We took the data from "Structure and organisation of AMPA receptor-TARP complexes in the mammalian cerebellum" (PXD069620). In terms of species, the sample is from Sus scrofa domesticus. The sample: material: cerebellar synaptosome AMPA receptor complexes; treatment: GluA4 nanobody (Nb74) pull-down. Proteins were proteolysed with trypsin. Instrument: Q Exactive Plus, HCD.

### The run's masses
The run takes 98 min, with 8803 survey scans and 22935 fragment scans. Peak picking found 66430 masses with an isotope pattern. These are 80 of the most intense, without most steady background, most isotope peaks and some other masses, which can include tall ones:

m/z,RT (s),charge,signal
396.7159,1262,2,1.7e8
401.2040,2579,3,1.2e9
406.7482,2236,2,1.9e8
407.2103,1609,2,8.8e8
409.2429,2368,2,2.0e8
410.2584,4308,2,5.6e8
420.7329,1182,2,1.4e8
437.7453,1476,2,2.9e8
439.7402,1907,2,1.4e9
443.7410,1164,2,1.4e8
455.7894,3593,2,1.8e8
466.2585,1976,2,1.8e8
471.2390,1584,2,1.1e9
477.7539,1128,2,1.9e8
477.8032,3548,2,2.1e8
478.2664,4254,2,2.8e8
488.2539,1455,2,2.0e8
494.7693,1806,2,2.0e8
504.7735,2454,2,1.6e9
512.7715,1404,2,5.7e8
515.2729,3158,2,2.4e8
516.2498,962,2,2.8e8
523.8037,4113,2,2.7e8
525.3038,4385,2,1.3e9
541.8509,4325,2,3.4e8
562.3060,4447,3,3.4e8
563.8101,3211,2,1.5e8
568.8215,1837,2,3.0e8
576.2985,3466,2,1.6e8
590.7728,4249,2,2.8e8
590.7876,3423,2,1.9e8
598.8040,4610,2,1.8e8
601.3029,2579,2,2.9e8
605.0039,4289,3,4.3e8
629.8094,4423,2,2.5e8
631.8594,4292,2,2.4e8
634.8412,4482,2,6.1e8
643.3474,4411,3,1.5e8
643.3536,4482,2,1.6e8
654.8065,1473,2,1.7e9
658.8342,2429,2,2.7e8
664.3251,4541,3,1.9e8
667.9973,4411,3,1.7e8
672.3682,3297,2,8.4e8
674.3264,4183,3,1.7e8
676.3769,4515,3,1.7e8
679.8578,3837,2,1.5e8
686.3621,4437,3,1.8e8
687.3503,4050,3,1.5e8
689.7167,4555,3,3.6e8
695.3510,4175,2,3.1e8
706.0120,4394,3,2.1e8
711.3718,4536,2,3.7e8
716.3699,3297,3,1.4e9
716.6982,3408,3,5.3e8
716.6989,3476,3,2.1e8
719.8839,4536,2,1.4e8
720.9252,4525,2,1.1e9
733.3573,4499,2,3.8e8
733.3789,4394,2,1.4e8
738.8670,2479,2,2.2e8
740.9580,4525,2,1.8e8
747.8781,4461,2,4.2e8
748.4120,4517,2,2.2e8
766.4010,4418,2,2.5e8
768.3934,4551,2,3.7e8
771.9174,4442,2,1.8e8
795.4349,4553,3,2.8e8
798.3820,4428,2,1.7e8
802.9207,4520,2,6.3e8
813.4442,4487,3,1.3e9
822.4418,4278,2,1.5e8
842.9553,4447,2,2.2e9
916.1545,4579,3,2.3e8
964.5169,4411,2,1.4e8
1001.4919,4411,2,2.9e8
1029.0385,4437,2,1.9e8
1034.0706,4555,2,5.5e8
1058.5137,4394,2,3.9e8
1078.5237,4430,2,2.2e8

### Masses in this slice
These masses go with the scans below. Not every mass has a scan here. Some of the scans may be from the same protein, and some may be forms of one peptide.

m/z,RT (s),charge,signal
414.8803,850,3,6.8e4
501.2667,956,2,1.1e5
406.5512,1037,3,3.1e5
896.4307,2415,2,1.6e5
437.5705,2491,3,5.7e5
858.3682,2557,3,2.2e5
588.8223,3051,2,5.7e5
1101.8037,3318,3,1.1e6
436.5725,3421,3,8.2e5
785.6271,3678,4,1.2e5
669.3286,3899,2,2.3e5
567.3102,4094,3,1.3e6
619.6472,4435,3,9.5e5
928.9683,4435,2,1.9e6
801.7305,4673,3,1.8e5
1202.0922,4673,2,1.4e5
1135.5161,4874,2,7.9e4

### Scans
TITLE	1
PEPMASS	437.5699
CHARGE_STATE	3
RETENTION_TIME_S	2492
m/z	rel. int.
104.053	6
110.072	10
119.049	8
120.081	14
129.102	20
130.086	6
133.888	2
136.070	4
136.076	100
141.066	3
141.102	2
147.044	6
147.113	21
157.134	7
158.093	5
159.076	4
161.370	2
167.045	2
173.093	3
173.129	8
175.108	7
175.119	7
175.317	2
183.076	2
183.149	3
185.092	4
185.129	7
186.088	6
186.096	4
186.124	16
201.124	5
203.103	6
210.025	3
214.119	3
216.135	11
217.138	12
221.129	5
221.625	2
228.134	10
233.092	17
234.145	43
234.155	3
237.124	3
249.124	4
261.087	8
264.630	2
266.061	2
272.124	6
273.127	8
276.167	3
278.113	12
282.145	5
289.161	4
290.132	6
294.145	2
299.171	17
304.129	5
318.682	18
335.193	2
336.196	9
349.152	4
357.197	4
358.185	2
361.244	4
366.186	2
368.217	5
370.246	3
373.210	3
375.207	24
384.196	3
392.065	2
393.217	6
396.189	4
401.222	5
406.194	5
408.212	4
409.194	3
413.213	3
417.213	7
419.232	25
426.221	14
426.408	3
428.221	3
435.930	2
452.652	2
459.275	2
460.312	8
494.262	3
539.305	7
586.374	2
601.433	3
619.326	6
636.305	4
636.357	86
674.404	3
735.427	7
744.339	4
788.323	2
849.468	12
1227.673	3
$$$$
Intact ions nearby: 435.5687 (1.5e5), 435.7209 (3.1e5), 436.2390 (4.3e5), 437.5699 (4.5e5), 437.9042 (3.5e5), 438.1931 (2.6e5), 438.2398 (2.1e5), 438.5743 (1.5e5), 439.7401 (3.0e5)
Potential peptides: {"YNALNVPIHNR": "very high"}
Source protein: Protein phosphatase 1 regulatory subunit 21 (PPP1R21, A0A480EGQ0)
Interpreted peaks: 136.08 Imm-Y, 636.36 y5, 318.68 y5²⁺, 299.17 int(NAL), 426.22 y3, 849.47 y7, 278.11 b2, 110.07 Imm-H, 261.09 b2-NH3, 735.43 y6, 175.12 y1, 539.31 y4, 619.33 y5-NH3, 158.09 y1-NH3, 368.22 y6²⁺, 408.21 y3-H2O, 289.16 y2, 349.15 b3, 413.21 int(NALN), 409.19 y3-NH3

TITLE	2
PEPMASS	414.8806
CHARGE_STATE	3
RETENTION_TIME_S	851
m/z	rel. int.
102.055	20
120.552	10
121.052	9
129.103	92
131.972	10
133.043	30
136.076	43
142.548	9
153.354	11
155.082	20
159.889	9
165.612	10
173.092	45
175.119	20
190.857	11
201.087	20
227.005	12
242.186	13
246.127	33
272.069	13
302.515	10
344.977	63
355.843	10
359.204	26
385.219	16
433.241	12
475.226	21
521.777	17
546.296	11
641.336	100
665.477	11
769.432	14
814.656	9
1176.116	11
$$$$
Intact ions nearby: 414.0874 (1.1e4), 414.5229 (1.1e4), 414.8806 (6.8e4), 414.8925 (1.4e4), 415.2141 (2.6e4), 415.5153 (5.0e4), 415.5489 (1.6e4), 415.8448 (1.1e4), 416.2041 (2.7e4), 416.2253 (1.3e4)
Potential peptides: {"AEC[+57.0215]LKPGQPSR": "high"}
Source protein: Nidogen-1 (NID1, F1RGY5)
Interpreted peaks: 641.34 y6, 173.09 a2, 133.04 Imm-C(cam), 359.20 y3, 201.09 b2, 175.12 y1, 102.06 Imm-E, 521.78 y9²⁺, 385.22 y7²⁺, 769.43 y7

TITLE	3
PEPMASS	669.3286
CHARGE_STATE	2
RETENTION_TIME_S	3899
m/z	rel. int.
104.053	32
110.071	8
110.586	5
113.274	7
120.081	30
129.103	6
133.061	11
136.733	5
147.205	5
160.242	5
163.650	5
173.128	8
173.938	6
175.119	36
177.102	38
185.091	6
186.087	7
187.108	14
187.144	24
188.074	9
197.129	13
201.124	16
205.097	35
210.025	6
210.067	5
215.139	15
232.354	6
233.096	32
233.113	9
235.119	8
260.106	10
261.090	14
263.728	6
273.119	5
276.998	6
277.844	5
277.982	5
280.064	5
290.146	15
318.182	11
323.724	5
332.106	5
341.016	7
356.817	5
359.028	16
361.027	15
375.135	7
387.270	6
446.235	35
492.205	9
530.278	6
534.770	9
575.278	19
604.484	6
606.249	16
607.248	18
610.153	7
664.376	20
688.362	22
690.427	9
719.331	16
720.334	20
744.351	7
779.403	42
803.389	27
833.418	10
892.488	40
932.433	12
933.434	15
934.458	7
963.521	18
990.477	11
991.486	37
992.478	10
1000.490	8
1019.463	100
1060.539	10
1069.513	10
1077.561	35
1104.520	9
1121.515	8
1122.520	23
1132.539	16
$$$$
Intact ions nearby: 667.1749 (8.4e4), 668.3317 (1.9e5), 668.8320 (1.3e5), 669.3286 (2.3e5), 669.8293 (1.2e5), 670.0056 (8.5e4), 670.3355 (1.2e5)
Potential peptides: {"MENALDNYVIR": "very high"}
Source protein: Propionyl-CoA carboxylase alpha chain, mitochondrial (PCCA, P0DTA4)
Interpreted peaks: 779.40 y6, 892.49 y7, 175.12 y1, 1077.56 y9, 233.10 a2, 104.05 Imm-M, 664.38 y5, 963.52 y8, 261.09 b2, 1060.54 y9-NH3, 492.21 int(DNYV), 375.14 b3, 387.27 y3, 530.28 y9-H2O²⁺

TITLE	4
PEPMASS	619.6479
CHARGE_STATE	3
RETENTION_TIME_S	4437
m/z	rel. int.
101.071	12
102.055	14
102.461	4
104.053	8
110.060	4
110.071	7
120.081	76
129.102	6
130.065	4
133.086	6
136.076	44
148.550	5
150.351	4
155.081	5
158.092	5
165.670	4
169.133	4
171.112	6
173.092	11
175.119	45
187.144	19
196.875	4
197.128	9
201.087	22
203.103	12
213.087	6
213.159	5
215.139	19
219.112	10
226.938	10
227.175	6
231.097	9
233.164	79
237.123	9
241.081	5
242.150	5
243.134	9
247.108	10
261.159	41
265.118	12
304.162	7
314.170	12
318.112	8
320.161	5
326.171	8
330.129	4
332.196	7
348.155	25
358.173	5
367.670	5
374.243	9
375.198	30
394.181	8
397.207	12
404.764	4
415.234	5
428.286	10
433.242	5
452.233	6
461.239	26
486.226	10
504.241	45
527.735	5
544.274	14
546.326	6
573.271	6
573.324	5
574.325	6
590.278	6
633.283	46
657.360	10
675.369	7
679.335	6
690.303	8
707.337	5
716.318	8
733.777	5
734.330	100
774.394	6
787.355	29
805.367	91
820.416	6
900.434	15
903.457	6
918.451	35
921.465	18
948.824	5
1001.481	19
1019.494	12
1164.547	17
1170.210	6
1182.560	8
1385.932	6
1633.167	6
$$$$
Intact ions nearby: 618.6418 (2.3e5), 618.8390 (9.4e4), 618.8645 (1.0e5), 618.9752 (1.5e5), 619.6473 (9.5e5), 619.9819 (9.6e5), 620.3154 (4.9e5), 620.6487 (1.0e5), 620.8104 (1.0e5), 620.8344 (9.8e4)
Potential peptides: {"LFAELTYTLATEEAER": "very high"}
Source protein: COP9 signalosome complex subunit 6 (COPS6, A7TX81)
Interpreted peaks: 734.33 y6, 805.37 y7, 233.16 a2, 120.08 Imm-F, 633.28 y5, 504.24 y4, 175.12 y1, 136.08 Imm-Y, 261.16 b2, 918.45 y8, 375.20 y3, 787.36 y7-H2O, 461.24 b4, 348.16 int(FAE), 201.09 int(AE), 215.14 int(LT), 187.14 int(LT-CO), 1001.48 y9-H2O, 921.47 b8-H2O, 1164.55 y10-H2O, 900.43 y8-H2O, 102.06 Imm-E, 203.10 int(TE-CO), 265.12 int(TY), 1019.49 y9, 314.17 int(AEL), 173.09 int(AT), 657.36 b6-H2O, 219.11 int(FA), 247.11 int(TY-H2O), 486.23 y4-H2O, 237.12 int(TY-CO), 243.13 int(EL), 231.10 int(TE), 197.13 int(LT-H2O), 1182.56 y10, 394.18 y7-H2O²⁺, 716.32 y6-H2O, 675.37 b6, 332.20 b3, 304.16 y2, 820.42 b7-H2O, 574.33 b5, 546.33 a5, 213.09 int(TE-H2O), 433.24 a4, 155.08 int(AT-H2O), 358.17 y3-NH3, 367.67 y6²⁺, 158.09 y1-NH3, 330.13 int(EEA)

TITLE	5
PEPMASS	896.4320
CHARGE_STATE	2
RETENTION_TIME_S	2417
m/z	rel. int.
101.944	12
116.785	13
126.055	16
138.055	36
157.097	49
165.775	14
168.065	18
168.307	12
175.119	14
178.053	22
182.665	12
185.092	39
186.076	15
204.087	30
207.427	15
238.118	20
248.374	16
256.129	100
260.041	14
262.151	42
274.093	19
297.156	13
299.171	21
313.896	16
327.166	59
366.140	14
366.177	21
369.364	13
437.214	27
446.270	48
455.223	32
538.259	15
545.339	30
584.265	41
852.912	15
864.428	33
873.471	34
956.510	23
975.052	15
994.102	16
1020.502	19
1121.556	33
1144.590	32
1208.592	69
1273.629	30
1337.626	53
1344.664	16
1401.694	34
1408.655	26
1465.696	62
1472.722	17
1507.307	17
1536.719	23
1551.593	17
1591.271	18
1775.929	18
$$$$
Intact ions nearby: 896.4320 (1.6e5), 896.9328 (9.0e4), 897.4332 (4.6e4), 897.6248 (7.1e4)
Potential peptides: {"SPAAGAESTM[+15.9949]AEQVALSR": "very high"}
Source protein: Glucose-6-phosphate 1-dehydrogenase (A0A4X1T5A0)
Interpreted peaks: 256.13 b3, 1208.59 y11, 1465.70 y14, 327.17 b4, 1337.63 y12, 157.10 a2, 446.27 y4, 262.15 y2, 584.27 b7, 185.09 b2, 1401.69 y14-CH4SO, 873.47 y8, 864.43 precursor-CH4SO²⁺, 1121.56 y10, 1144.59 y11-CH4SO, 455.22 b6, 1273.63 y12-CH4SO, 545.34 y5, 437.21 b6-H2O, 1408.66 y13, 1536.72 y15, 956.51 y9-CH4SO, 366.18 b5-H2O, 299.17 a4, 238.12 b3-H2O, 1020.50 y9, 1472.72 y15-CH4SO, 1344.66 y13-CH4SO, 852.91 y17²⁺, 175.12 y1, 297.16 int(PAAG)

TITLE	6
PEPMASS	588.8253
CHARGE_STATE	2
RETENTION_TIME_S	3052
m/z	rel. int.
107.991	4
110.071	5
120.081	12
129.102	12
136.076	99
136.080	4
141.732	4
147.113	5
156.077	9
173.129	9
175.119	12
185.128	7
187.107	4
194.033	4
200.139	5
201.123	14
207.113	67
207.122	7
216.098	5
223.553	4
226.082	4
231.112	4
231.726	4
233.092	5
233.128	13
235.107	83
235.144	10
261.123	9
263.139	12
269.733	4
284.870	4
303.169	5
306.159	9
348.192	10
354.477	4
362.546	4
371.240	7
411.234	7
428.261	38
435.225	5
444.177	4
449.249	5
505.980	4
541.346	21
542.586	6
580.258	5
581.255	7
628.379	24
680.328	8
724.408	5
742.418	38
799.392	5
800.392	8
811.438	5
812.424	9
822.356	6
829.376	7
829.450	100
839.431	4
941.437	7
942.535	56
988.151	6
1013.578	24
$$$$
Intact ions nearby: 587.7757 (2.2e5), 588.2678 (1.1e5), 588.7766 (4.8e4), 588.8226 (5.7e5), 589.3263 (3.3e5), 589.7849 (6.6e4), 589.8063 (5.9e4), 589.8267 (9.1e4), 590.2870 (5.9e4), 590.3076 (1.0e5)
Potential peptides: {"YALSNSIGPVR": "high"}
Source protein: Nidogen-1 (NID1, F1RGY5)
Interpreted peaks: 829.45 y8, 136.08 Imm-Y, 235.11 b2, 207.11 a2, 942.54 y9, 428.26 y4, 742.42 y7, 628.38 y6, 1013.58 y10, 541.35 y5, 201.12 int(LS), 175.12 y1, 348.19 b3, 173.13 int(LS-CO), 812.42 y8-NH3, 185.13 int(AL), 371.24 y3, 411.23 y4-NH3, 811.44 y8-H2O, 724.41 y7-H2O, 435.23 b4

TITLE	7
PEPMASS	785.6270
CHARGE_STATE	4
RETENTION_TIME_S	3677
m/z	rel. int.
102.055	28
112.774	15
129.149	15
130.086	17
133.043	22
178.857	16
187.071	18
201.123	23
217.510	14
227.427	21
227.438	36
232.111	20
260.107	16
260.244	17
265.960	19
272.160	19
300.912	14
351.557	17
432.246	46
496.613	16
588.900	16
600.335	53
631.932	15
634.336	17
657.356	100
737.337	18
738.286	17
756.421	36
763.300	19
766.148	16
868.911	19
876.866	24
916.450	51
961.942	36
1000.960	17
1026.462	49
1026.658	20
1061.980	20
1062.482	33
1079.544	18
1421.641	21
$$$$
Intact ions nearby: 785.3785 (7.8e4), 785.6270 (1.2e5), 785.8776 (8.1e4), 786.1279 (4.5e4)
Potential peptides: {"TVAVHSDVDASSVHVTMADEAVC[+57.0215]VGPAPTSK as its M+2 isotope": "high"}
Source protein: Propionyl-CoA carboxylase alpha chain, mitochondrial (PCCA, P0DTA4)
Interpreted peaks: 657.36 y7, 600.34 y6, 916.45 y9, 1026.46 b20²⁺, 432.25 y4, 756.42 y8, 961.94 b19²⁺, 1062.48 b21²⁺ 13C, 102.06 Imm-E, 201.12 b2, 133.04 Imm-C(cam), 1061.98 b21²⁺, 232.11 int(VC[+57.0215]-CO), 868.91 b17²⁺, 272.16 b3, 187.07 int(DA), 130.09 y1-NH3, 260.11 int(VC[+57.0215])

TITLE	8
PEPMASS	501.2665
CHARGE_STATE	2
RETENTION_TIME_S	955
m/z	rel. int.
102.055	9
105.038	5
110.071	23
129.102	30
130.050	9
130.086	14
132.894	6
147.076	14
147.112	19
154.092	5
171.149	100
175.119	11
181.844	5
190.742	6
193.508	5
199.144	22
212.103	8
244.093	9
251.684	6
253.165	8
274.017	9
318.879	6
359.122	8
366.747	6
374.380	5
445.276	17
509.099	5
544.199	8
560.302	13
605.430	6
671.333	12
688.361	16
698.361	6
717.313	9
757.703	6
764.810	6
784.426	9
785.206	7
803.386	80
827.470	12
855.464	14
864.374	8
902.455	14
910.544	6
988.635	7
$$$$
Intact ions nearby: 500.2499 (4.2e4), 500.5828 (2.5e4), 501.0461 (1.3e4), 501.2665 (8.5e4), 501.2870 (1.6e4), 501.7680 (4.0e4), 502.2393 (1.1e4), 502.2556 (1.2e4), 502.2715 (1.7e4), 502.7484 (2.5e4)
Potential peptides: {"VVDQDGQLK": "very high"}
Source protein: Leucine-rich repeat-containing protein 47 (A0A8D1ZCI9)
Interpreted peaks: 171.15 a2, 803.39 y7, 129.10 y1-H2O, 199.14 b2, 147.11 y1, 445.28 y4, 688.36 y6, 902.46 y8, 130.09 y1-NH3, 560.30 y5, 671.33 y6-NH3, 244.09 int(DQ), 359.12 int(DQD)

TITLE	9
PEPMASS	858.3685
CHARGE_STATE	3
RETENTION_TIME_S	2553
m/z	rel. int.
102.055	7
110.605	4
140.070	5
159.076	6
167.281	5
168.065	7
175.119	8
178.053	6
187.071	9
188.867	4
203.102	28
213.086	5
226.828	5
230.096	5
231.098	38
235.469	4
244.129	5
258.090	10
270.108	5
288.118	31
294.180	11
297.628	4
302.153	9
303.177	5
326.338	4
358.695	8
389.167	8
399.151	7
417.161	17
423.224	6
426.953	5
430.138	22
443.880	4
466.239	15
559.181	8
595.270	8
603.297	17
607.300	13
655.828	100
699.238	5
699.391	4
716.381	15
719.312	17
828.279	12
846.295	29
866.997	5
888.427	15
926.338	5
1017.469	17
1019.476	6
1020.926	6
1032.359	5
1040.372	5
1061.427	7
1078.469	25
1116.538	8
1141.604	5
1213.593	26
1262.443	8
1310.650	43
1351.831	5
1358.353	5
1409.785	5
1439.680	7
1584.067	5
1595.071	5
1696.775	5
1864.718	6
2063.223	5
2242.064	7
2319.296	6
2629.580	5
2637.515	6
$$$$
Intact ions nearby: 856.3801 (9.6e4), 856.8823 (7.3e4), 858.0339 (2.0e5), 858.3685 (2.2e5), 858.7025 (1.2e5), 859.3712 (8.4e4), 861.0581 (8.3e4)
Potential peptides: {"TEGEPC[+57.0215]GDEGTEPPVEGDIHYQR as its M+1 isotope": "very high"}
Source protein: Vesicular inhibitory amino acid transporter (SLC32A1, A0A4X1TQ10)
Interpreted peaks: 655.83 y11²⁺, 1310.65 y11, 231.10 b2, 288.12 b3, 846.30 b8, 203.10 a2, 1213.59 y10, 1078.47 y19²⁺, 430.14 int(PC[+57.0215]GD), 603.30 y4, 417.16 b4, 1017.47 y8, 716.38 y5, 466.24 y3, 888.43 y7, 607.30 y10²⁺, 828.28 b8-H2O, 294.18 int(PPV), 258.09 int(PC[+57.0215]), 187.07 int(EG), 302.15 y4²⁺, 1262.44 b12, 389.17 a4, 358.70 y5²⁺, 595.27 int(PPVEGD), 175.12 y1, 1116.54 y9, 559.18 int(PC[+57.0215]GDE), 399.15 b4-H2O, 102.06 Imm-E, 1439.68 y12, 423.22 int(EPPV), 159.08 int(GT), 1020.93 y18-H2O²⁺, 1032.36 b10, 213.09 b2-H2O, 270.11 b3-H2O, 303.18 y2, 230.10 int(PC[+57.0215]-CO)

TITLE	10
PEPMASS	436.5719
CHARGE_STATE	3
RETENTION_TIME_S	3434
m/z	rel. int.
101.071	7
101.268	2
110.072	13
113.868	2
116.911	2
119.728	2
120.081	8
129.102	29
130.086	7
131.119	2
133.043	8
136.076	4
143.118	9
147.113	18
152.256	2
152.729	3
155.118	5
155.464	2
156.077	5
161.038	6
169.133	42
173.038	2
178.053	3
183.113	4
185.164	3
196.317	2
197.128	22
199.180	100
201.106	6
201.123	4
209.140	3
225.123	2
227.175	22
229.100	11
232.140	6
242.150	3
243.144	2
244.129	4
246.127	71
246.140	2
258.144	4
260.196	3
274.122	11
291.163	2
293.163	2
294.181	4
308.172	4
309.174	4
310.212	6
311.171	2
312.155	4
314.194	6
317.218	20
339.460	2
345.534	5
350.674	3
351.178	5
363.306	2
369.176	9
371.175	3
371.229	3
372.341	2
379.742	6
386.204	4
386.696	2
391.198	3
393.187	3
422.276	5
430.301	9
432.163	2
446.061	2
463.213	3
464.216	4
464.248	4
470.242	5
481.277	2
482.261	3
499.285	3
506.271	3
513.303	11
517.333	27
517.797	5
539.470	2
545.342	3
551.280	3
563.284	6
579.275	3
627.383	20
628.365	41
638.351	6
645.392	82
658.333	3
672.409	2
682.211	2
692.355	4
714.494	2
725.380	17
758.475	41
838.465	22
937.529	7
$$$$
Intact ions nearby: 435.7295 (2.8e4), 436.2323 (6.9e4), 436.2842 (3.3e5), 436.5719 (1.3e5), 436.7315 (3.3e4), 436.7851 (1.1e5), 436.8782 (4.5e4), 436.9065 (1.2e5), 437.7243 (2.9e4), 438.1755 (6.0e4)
Potential peptides: {"C[+57.0215]LPVLSTDKFK": "very high"}
Source protein: COP9 signalosome complex subunit 6 (COPS6, A7TX81)
Interpreted peaks: 246.13 a2, 129.10 y1-H2O, 838.47 y7, 147.11 y1, 725.38 y6, 274.12 b2, 133.04 a1, 120.08 Imm-F, 130.09 y1-NH3, 937.53 y8, 310.21 int(LPV), 638.35 y5, 422.28 y3, 517.80 y9²⁺, 470.24 b4, 345.53 y9³⁺, 294.18 y2, 391.20 int(DKF), 371.18 b3

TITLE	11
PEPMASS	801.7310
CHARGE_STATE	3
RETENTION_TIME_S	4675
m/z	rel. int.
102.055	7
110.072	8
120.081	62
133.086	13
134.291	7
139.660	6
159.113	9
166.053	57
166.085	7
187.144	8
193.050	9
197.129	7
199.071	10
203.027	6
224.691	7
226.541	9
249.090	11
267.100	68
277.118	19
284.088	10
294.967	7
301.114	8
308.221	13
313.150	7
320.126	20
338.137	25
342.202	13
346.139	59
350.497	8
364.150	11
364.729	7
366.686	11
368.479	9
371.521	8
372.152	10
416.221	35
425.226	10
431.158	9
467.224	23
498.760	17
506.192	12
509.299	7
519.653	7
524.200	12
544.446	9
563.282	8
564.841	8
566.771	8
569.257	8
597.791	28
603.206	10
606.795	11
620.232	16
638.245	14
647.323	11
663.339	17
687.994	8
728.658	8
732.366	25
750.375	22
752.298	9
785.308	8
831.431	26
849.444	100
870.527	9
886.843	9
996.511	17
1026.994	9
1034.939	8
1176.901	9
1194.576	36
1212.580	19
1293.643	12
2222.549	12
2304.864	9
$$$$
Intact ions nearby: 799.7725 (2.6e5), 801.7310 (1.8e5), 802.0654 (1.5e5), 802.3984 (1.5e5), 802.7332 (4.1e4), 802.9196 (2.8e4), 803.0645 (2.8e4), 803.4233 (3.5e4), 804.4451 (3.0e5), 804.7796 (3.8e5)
Potential peptides: {"HTDLPVSVFESVIDIINGEATM[+15.9949]": "very high"}
Source protein: COP9 signalosome complex subunit 6 (COPS6, A7TX81)
Interpreted peaks: 849.44 b8, 267.10 y2, 120.08 Imm-F, 346.14 int(FES-H2O), 166.05 y1, 1194.58 b11-H2O, 416.22 b8-H2O²⁺, 597.79 b11-H2O²⁺, 831.43 b8-H2O, 732.37 b7-H2O, 338.14 y3, 467.22 b4, 750.38 b7, 320.13 y3-H2O, 277.12 int(FE), 1212.58 b11, 996.51 b9, 498.76 b9²⁺, 663.34 b6, 620.23 y6-H2O, 638.25 y6, 342.20 int(IDI), 524.20 y5, 506.19 y5-H2O, 1293.64 b12-H2O, 647.32 b12-H2O²⁺, 366.69 b7-H2O²⁺, 249.09 y2-H2O, 606.80 b11²⁺, 364.15 int(FES), 425.23 b8²⁺, 372.15 int(NGEA), 563.28 b10²⁺, 301.11 int(NGE), 110.07 Imm-H, 102.06 Imm-E, 197.13 int(PV)

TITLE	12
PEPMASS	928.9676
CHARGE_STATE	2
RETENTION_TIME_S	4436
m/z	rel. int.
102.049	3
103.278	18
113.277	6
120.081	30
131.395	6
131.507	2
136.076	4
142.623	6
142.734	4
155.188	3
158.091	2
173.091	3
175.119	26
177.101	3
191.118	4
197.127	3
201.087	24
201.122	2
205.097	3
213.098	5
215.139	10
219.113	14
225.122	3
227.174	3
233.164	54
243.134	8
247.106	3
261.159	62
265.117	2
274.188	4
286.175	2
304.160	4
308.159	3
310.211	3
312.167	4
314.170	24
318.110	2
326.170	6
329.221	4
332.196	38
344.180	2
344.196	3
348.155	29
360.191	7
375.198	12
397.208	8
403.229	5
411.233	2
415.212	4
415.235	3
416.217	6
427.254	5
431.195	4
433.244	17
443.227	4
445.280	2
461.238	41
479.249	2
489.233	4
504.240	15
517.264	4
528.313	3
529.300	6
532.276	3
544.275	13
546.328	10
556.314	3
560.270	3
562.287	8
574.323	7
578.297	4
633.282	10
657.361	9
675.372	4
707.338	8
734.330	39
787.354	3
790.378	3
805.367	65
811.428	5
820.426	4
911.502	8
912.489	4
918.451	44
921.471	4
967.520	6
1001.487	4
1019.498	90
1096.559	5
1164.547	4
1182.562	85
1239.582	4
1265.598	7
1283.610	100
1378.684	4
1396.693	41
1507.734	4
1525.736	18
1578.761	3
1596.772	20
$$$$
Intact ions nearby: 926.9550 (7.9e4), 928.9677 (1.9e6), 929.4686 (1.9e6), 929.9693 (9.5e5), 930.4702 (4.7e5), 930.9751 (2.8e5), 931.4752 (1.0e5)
The same neutral mass as scan 4, at another charge and at about the same time. The peaks in common include that scan's y3, y4, y5, y6, y7, y8, y9 and y10.
Potential peptides: {"LFAELTYTLATEEAER": "very high"}
Source protein: COP9 signalosome complex subunit 6 (COPS6, A7TX81)
Interpreted peaks: 1283.61 y11, 1019.50 y9, 1182.56 y10, 805.37 y7, 261.16 b2, 233.16 a2, 918.45 y8, 461.24 b4, 1396.69 y12, 734.33 y6, 332.20 b3, 120.08 Imm-F, 348.16 int(FAE), 175.12 y1, 314.17 int(AEL), 201.09 int(AE), 1596.77 y14, 1525.74 y13, 433.24 a4, 504.24 y4, 219.11 int(FA), 375.20 y3, 633.28 y5, 546.33 a5, 215.14 int(LT), 657.36 b6-H2O, 243.13 int(EL), 1265.60 y11-H2O, 574.32 b5, 326.17 int(ELT-H2O), 443.23 b4-H2O, 1164.55 y10-H2O, 191.12 int(FA-CO), 675.37 b6, 1001.49 y9-H2O, 304.16 y2, 1507.73 y13-H2O, 136.08 Imm-Y, 1378.68 y12-H2O, 820.43 b7-H2O, 921.47 b8-H2O, 556.31 b5-H2O, 197.13 int(LT-H2O), 173.09 int(AT), 225.12 int(EL-H2O), 1578.76 y14-H2O, 787.35 y7-H2O, 790.38 y14-NH3²⁺, 247.11 int(TY-H2O), 286.18 int(TLA), 158.09 y1-NH3, 265.12 int(TY), 479.25 int(LTYT), 344.18 int(ELT)

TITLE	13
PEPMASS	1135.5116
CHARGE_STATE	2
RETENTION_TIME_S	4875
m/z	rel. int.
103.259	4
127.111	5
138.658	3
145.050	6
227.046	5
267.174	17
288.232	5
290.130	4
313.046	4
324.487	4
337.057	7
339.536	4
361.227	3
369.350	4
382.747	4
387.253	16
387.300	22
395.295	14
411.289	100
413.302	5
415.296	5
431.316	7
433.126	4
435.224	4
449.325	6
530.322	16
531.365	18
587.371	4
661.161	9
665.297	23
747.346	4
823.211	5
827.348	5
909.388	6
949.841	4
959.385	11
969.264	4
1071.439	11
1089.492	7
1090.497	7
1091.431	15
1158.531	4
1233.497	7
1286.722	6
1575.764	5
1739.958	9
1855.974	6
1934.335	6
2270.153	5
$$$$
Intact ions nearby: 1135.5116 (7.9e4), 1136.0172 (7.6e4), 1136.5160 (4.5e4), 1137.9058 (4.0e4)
Potential peptides: unassigned

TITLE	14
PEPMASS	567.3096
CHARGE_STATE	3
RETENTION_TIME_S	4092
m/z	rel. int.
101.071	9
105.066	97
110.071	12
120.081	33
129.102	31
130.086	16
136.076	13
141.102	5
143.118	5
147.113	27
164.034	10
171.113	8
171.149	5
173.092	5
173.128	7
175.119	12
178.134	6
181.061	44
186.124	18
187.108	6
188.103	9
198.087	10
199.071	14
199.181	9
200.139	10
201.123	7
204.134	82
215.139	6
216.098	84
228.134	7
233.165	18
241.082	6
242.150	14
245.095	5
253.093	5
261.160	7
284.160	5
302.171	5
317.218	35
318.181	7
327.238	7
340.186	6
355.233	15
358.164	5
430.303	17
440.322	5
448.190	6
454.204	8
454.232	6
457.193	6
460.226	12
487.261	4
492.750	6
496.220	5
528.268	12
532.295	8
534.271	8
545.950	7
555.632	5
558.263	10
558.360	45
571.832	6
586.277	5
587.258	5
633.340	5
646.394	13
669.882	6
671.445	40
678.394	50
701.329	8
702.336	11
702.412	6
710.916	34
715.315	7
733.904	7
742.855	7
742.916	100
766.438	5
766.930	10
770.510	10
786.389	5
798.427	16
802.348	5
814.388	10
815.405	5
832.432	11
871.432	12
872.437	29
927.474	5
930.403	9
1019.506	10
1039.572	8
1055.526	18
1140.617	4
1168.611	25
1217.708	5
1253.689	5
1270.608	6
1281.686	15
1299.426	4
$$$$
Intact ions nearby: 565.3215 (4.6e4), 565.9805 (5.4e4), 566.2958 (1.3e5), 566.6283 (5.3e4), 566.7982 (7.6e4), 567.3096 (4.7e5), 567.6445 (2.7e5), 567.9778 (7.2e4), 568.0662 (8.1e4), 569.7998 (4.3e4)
Potential peptides: {"SQEGRPM[+15.9949]QVIGALIGK": "very high"}
Source protein: COP9 signalosome complex subunit 6 (COPS6, A7TX81)
Interpreted peaks: 742.92 y14²⁺, 216.10 b2, 204.13 y2, 678.39 y13²⁺, 558.36 y6, 671.45 y7, 317.22 y3, 710.92 y14-CH4SO²⁺, 129.10 y1-H2O, 147.11 y1, 186.12 y2-H2O, 430.30 y4, 798.43 y15-NH3²⁺, 130.09 y1-NH3, 355.23 int(IGAL), 242.15 int(IGA), 199.07 b2-NH3, 646.39 y13-CH4SO²⁺, 770.51 y8, 558.26 b5, 200.14 int(QV-CO), 198.09 b2-H2O, 101.07 Imm-Q, 930.40 b8, 188.10 a2, 171.11 int(IG), 733.90 y14-H2O²⁺, 228.13 int(QV), 571.83 y11²⁺, 1270.61 b12, 187.11 y2-NH3, 669.88 y13-NH3²⁺, 457.19 b8-NH3²⁺, 245.10 int(PM[+15.9949]), 143.12 int(IG-CO), 802.35 b7

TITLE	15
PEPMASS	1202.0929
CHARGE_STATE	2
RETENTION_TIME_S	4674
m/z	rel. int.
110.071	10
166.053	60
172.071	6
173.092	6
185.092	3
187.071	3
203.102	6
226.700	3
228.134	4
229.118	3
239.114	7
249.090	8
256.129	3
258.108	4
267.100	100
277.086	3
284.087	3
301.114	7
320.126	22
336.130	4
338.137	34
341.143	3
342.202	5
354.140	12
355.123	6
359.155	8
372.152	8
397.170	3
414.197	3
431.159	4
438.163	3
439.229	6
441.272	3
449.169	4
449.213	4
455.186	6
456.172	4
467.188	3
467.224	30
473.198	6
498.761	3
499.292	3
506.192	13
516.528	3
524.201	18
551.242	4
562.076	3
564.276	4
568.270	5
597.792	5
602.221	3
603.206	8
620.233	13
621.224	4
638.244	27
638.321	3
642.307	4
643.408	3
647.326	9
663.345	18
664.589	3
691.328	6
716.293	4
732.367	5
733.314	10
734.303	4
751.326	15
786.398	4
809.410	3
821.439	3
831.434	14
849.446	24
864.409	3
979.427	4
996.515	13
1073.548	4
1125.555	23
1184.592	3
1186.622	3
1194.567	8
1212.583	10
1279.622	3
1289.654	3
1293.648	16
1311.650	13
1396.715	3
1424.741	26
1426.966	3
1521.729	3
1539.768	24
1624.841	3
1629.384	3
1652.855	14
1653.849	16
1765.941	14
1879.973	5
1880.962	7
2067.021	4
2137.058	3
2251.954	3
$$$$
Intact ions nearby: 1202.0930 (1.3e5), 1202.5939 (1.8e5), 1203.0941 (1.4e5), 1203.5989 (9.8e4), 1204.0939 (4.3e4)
Same neutral mass as scan 11, in a different charge state and at about the same time. Recurring here: scan 11's b8, b9, b11, y1, y2, y3, y5 and y6.
Potential peptides: {"HTDLPVSVFESVIDIINGEATM[+15.9949]": "very high"}
Source protein: COP9 signalosome complex subunit 6 (COPS6, A7TX81)
Interpreted peaks: 267.10 y2, 166.05 y1, 338.14 y3, 467.22 b4, 638.24 y6, 1424.74 b13, 849.45 b8, 1539.77 b14, 1125.56 b10, 320.13 y3-H2O, 663.35 b6, 524.20 y5, 1653.85 b15 13C, 1293.65 b12-H2O, 751.33 y7, 1765.94 b16, 831.43 b8-H2O, 1652.86 b15, 620.23 y6-H2O, 1311.65 b12, 996.52 b9, 506.19 y5-H2O, 354.14 b3, 110.07 Imm-H, 1212.58 b11, 733.31 y7-H2O, 647.33 b12-H2O²⁺, 1194.57 b11-H2O, 249.09 y2-H2O, 372.15 int(NGEA), 359.16 int(GEAT), 239.11 b2, 301.11 int(NGE), 1880.96 b17 13C, 203.10 y2-CH4SO, 439.23 a4, 172.07 int(NG), 173.09 int(AT), 597.79 b11-H2O²⁺, 342.20 int(IDI), 1879.97 b17, 732.37 b7-H2O, 228.13 int(IN), 449.17 y4-H2O, 449.21 b4-H2O, 734.30 y7-NH3, 258.11 int(GEA), 336.13 b3-H2O, 564.28 b5, 864.41 y8, 187.07 int(GE), 1184.59 a11, 441.27 int(VIDI), 229.12 int(DL), 414.20 int(INGE)

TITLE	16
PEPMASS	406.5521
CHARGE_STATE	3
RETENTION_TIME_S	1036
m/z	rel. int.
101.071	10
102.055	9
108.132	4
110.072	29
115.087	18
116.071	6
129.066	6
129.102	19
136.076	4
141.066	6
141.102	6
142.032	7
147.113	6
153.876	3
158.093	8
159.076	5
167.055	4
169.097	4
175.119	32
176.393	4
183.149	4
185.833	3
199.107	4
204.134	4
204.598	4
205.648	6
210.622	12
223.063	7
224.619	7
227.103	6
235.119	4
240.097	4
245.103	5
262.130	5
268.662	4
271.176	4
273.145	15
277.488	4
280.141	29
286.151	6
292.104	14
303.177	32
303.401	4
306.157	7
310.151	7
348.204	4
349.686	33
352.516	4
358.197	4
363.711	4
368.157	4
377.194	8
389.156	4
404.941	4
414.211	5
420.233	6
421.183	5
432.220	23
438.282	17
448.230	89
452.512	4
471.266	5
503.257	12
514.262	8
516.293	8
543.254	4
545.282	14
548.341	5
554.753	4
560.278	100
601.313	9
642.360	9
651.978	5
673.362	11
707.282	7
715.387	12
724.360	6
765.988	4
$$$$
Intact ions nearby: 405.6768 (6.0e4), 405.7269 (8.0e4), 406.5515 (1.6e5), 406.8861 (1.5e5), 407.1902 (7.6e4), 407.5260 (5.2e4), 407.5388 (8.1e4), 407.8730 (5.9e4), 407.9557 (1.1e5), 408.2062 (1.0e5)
Potential peptides: {"AAHPAPLGAEQR": "very high"}
Source protein: Endonuclease domain-containing 1 protein (A0A8D0SAZ0)
Interpreted peaks: 560.28 y5, 448.23 b5, 303.18 y2, 175.12 y1, 280.14 b3, 110.07 Imm-H, 432.22 y3, 115.09 a2, 273.15 b6²⁺, 545.28 b6, 503.26 y4, 715.39 b8, 673.36 y6, 101.07 Imm-Q, 102.06 Imm-E, 377.19 b4, 158.09 y1-NH3, 224.62 b5²⁺, 306.16 int(AHP), 141.10 int(PA-CO), 129.07 int(GA), 286.15 y2-NH3, 420.23 a5, 262.13 b3-H2O, 414.21 y3-H2O, 235.12 int(HP), 543.25 y5-NH3, 358.20 b8²⁺, 169.10 int(PA)

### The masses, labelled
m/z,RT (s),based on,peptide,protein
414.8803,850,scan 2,AEC[+57.0215]LKPGQPSR,NID1
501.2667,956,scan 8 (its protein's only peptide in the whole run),VVDQDGQLK,Leucine-rich repeat-containing protein 47 (A0A8D1ZCI9) (rests on one peptide)
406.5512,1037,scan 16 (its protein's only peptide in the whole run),AAHPAPLGAEQR,Endonuclease domain-containing 1 protein (A0A8D0SAZ0) (rests on one peptide)
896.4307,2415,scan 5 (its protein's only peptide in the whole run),SPAAGAESTM[+15.9949]AEQVALSR,Glucose-6-phosphate 1-dehydrogenase (A0A4X1T5A0) (rests on one peptide)
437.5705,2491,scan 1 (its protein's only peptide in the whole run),YNALNVPIHNR,PPP1R21 (rests on one peptide)
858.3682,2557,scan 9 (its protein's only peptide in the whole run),TEGEPC[+57.0215]GDEGTEPPVEGDIHYQR as its M+1 isotope,SLC32A1 (rests on one peptide)
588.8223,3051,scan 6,YALSNSIGPVR,NID1
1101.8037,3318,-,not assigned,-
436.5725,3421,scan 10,C[+57.0215]LPVLSTDKFK,COPS6
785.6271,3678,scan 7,TVAVHSDVDASSVHVTMADEAVC[+57.0215]VGPAPTSK as its M+2 isotope,PCCA
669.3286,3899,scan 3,MENALDNYVIR,PCCA
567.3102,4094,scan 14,SQEGRPM[+15.9949]QVIGALIGK,COPS6
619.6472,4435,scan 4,LFAELTYTLATEEAER,COPS6
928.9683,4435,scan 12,LFAELTYTLATEEAER,COPS6
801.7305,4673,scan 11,HTDLPVSVFESVIDIINGEATM[+15.9949],COPS6
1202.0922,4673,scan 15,HTDLPVSVFESVIDIINGEATM[+15.9949],COPS6
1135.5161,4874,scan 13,not assigned,-

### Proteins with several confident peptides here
- Scans 2 and 6: 2 peptides of Nidogen-1 (NID1, F1RGY5). These scans cover residues 648-658 and 1195-1205 of its 1309 residues.
- Scans 3 and 7: 2 peptides of Propionyl-CoA carboxylase alpha chain, mitochondrial (PCCA, P0DTA4). These scans cover residues 89-119 and 466-476 of its 730 residues.
- Scans 4, 10, 11, 12, 14 and 15: 4 peptides of COP9 signalosome complex subunit 6 (COPS6, A7TX81). These scans cover residues 56-71, 156-193 and 262-272 of its 323 residues.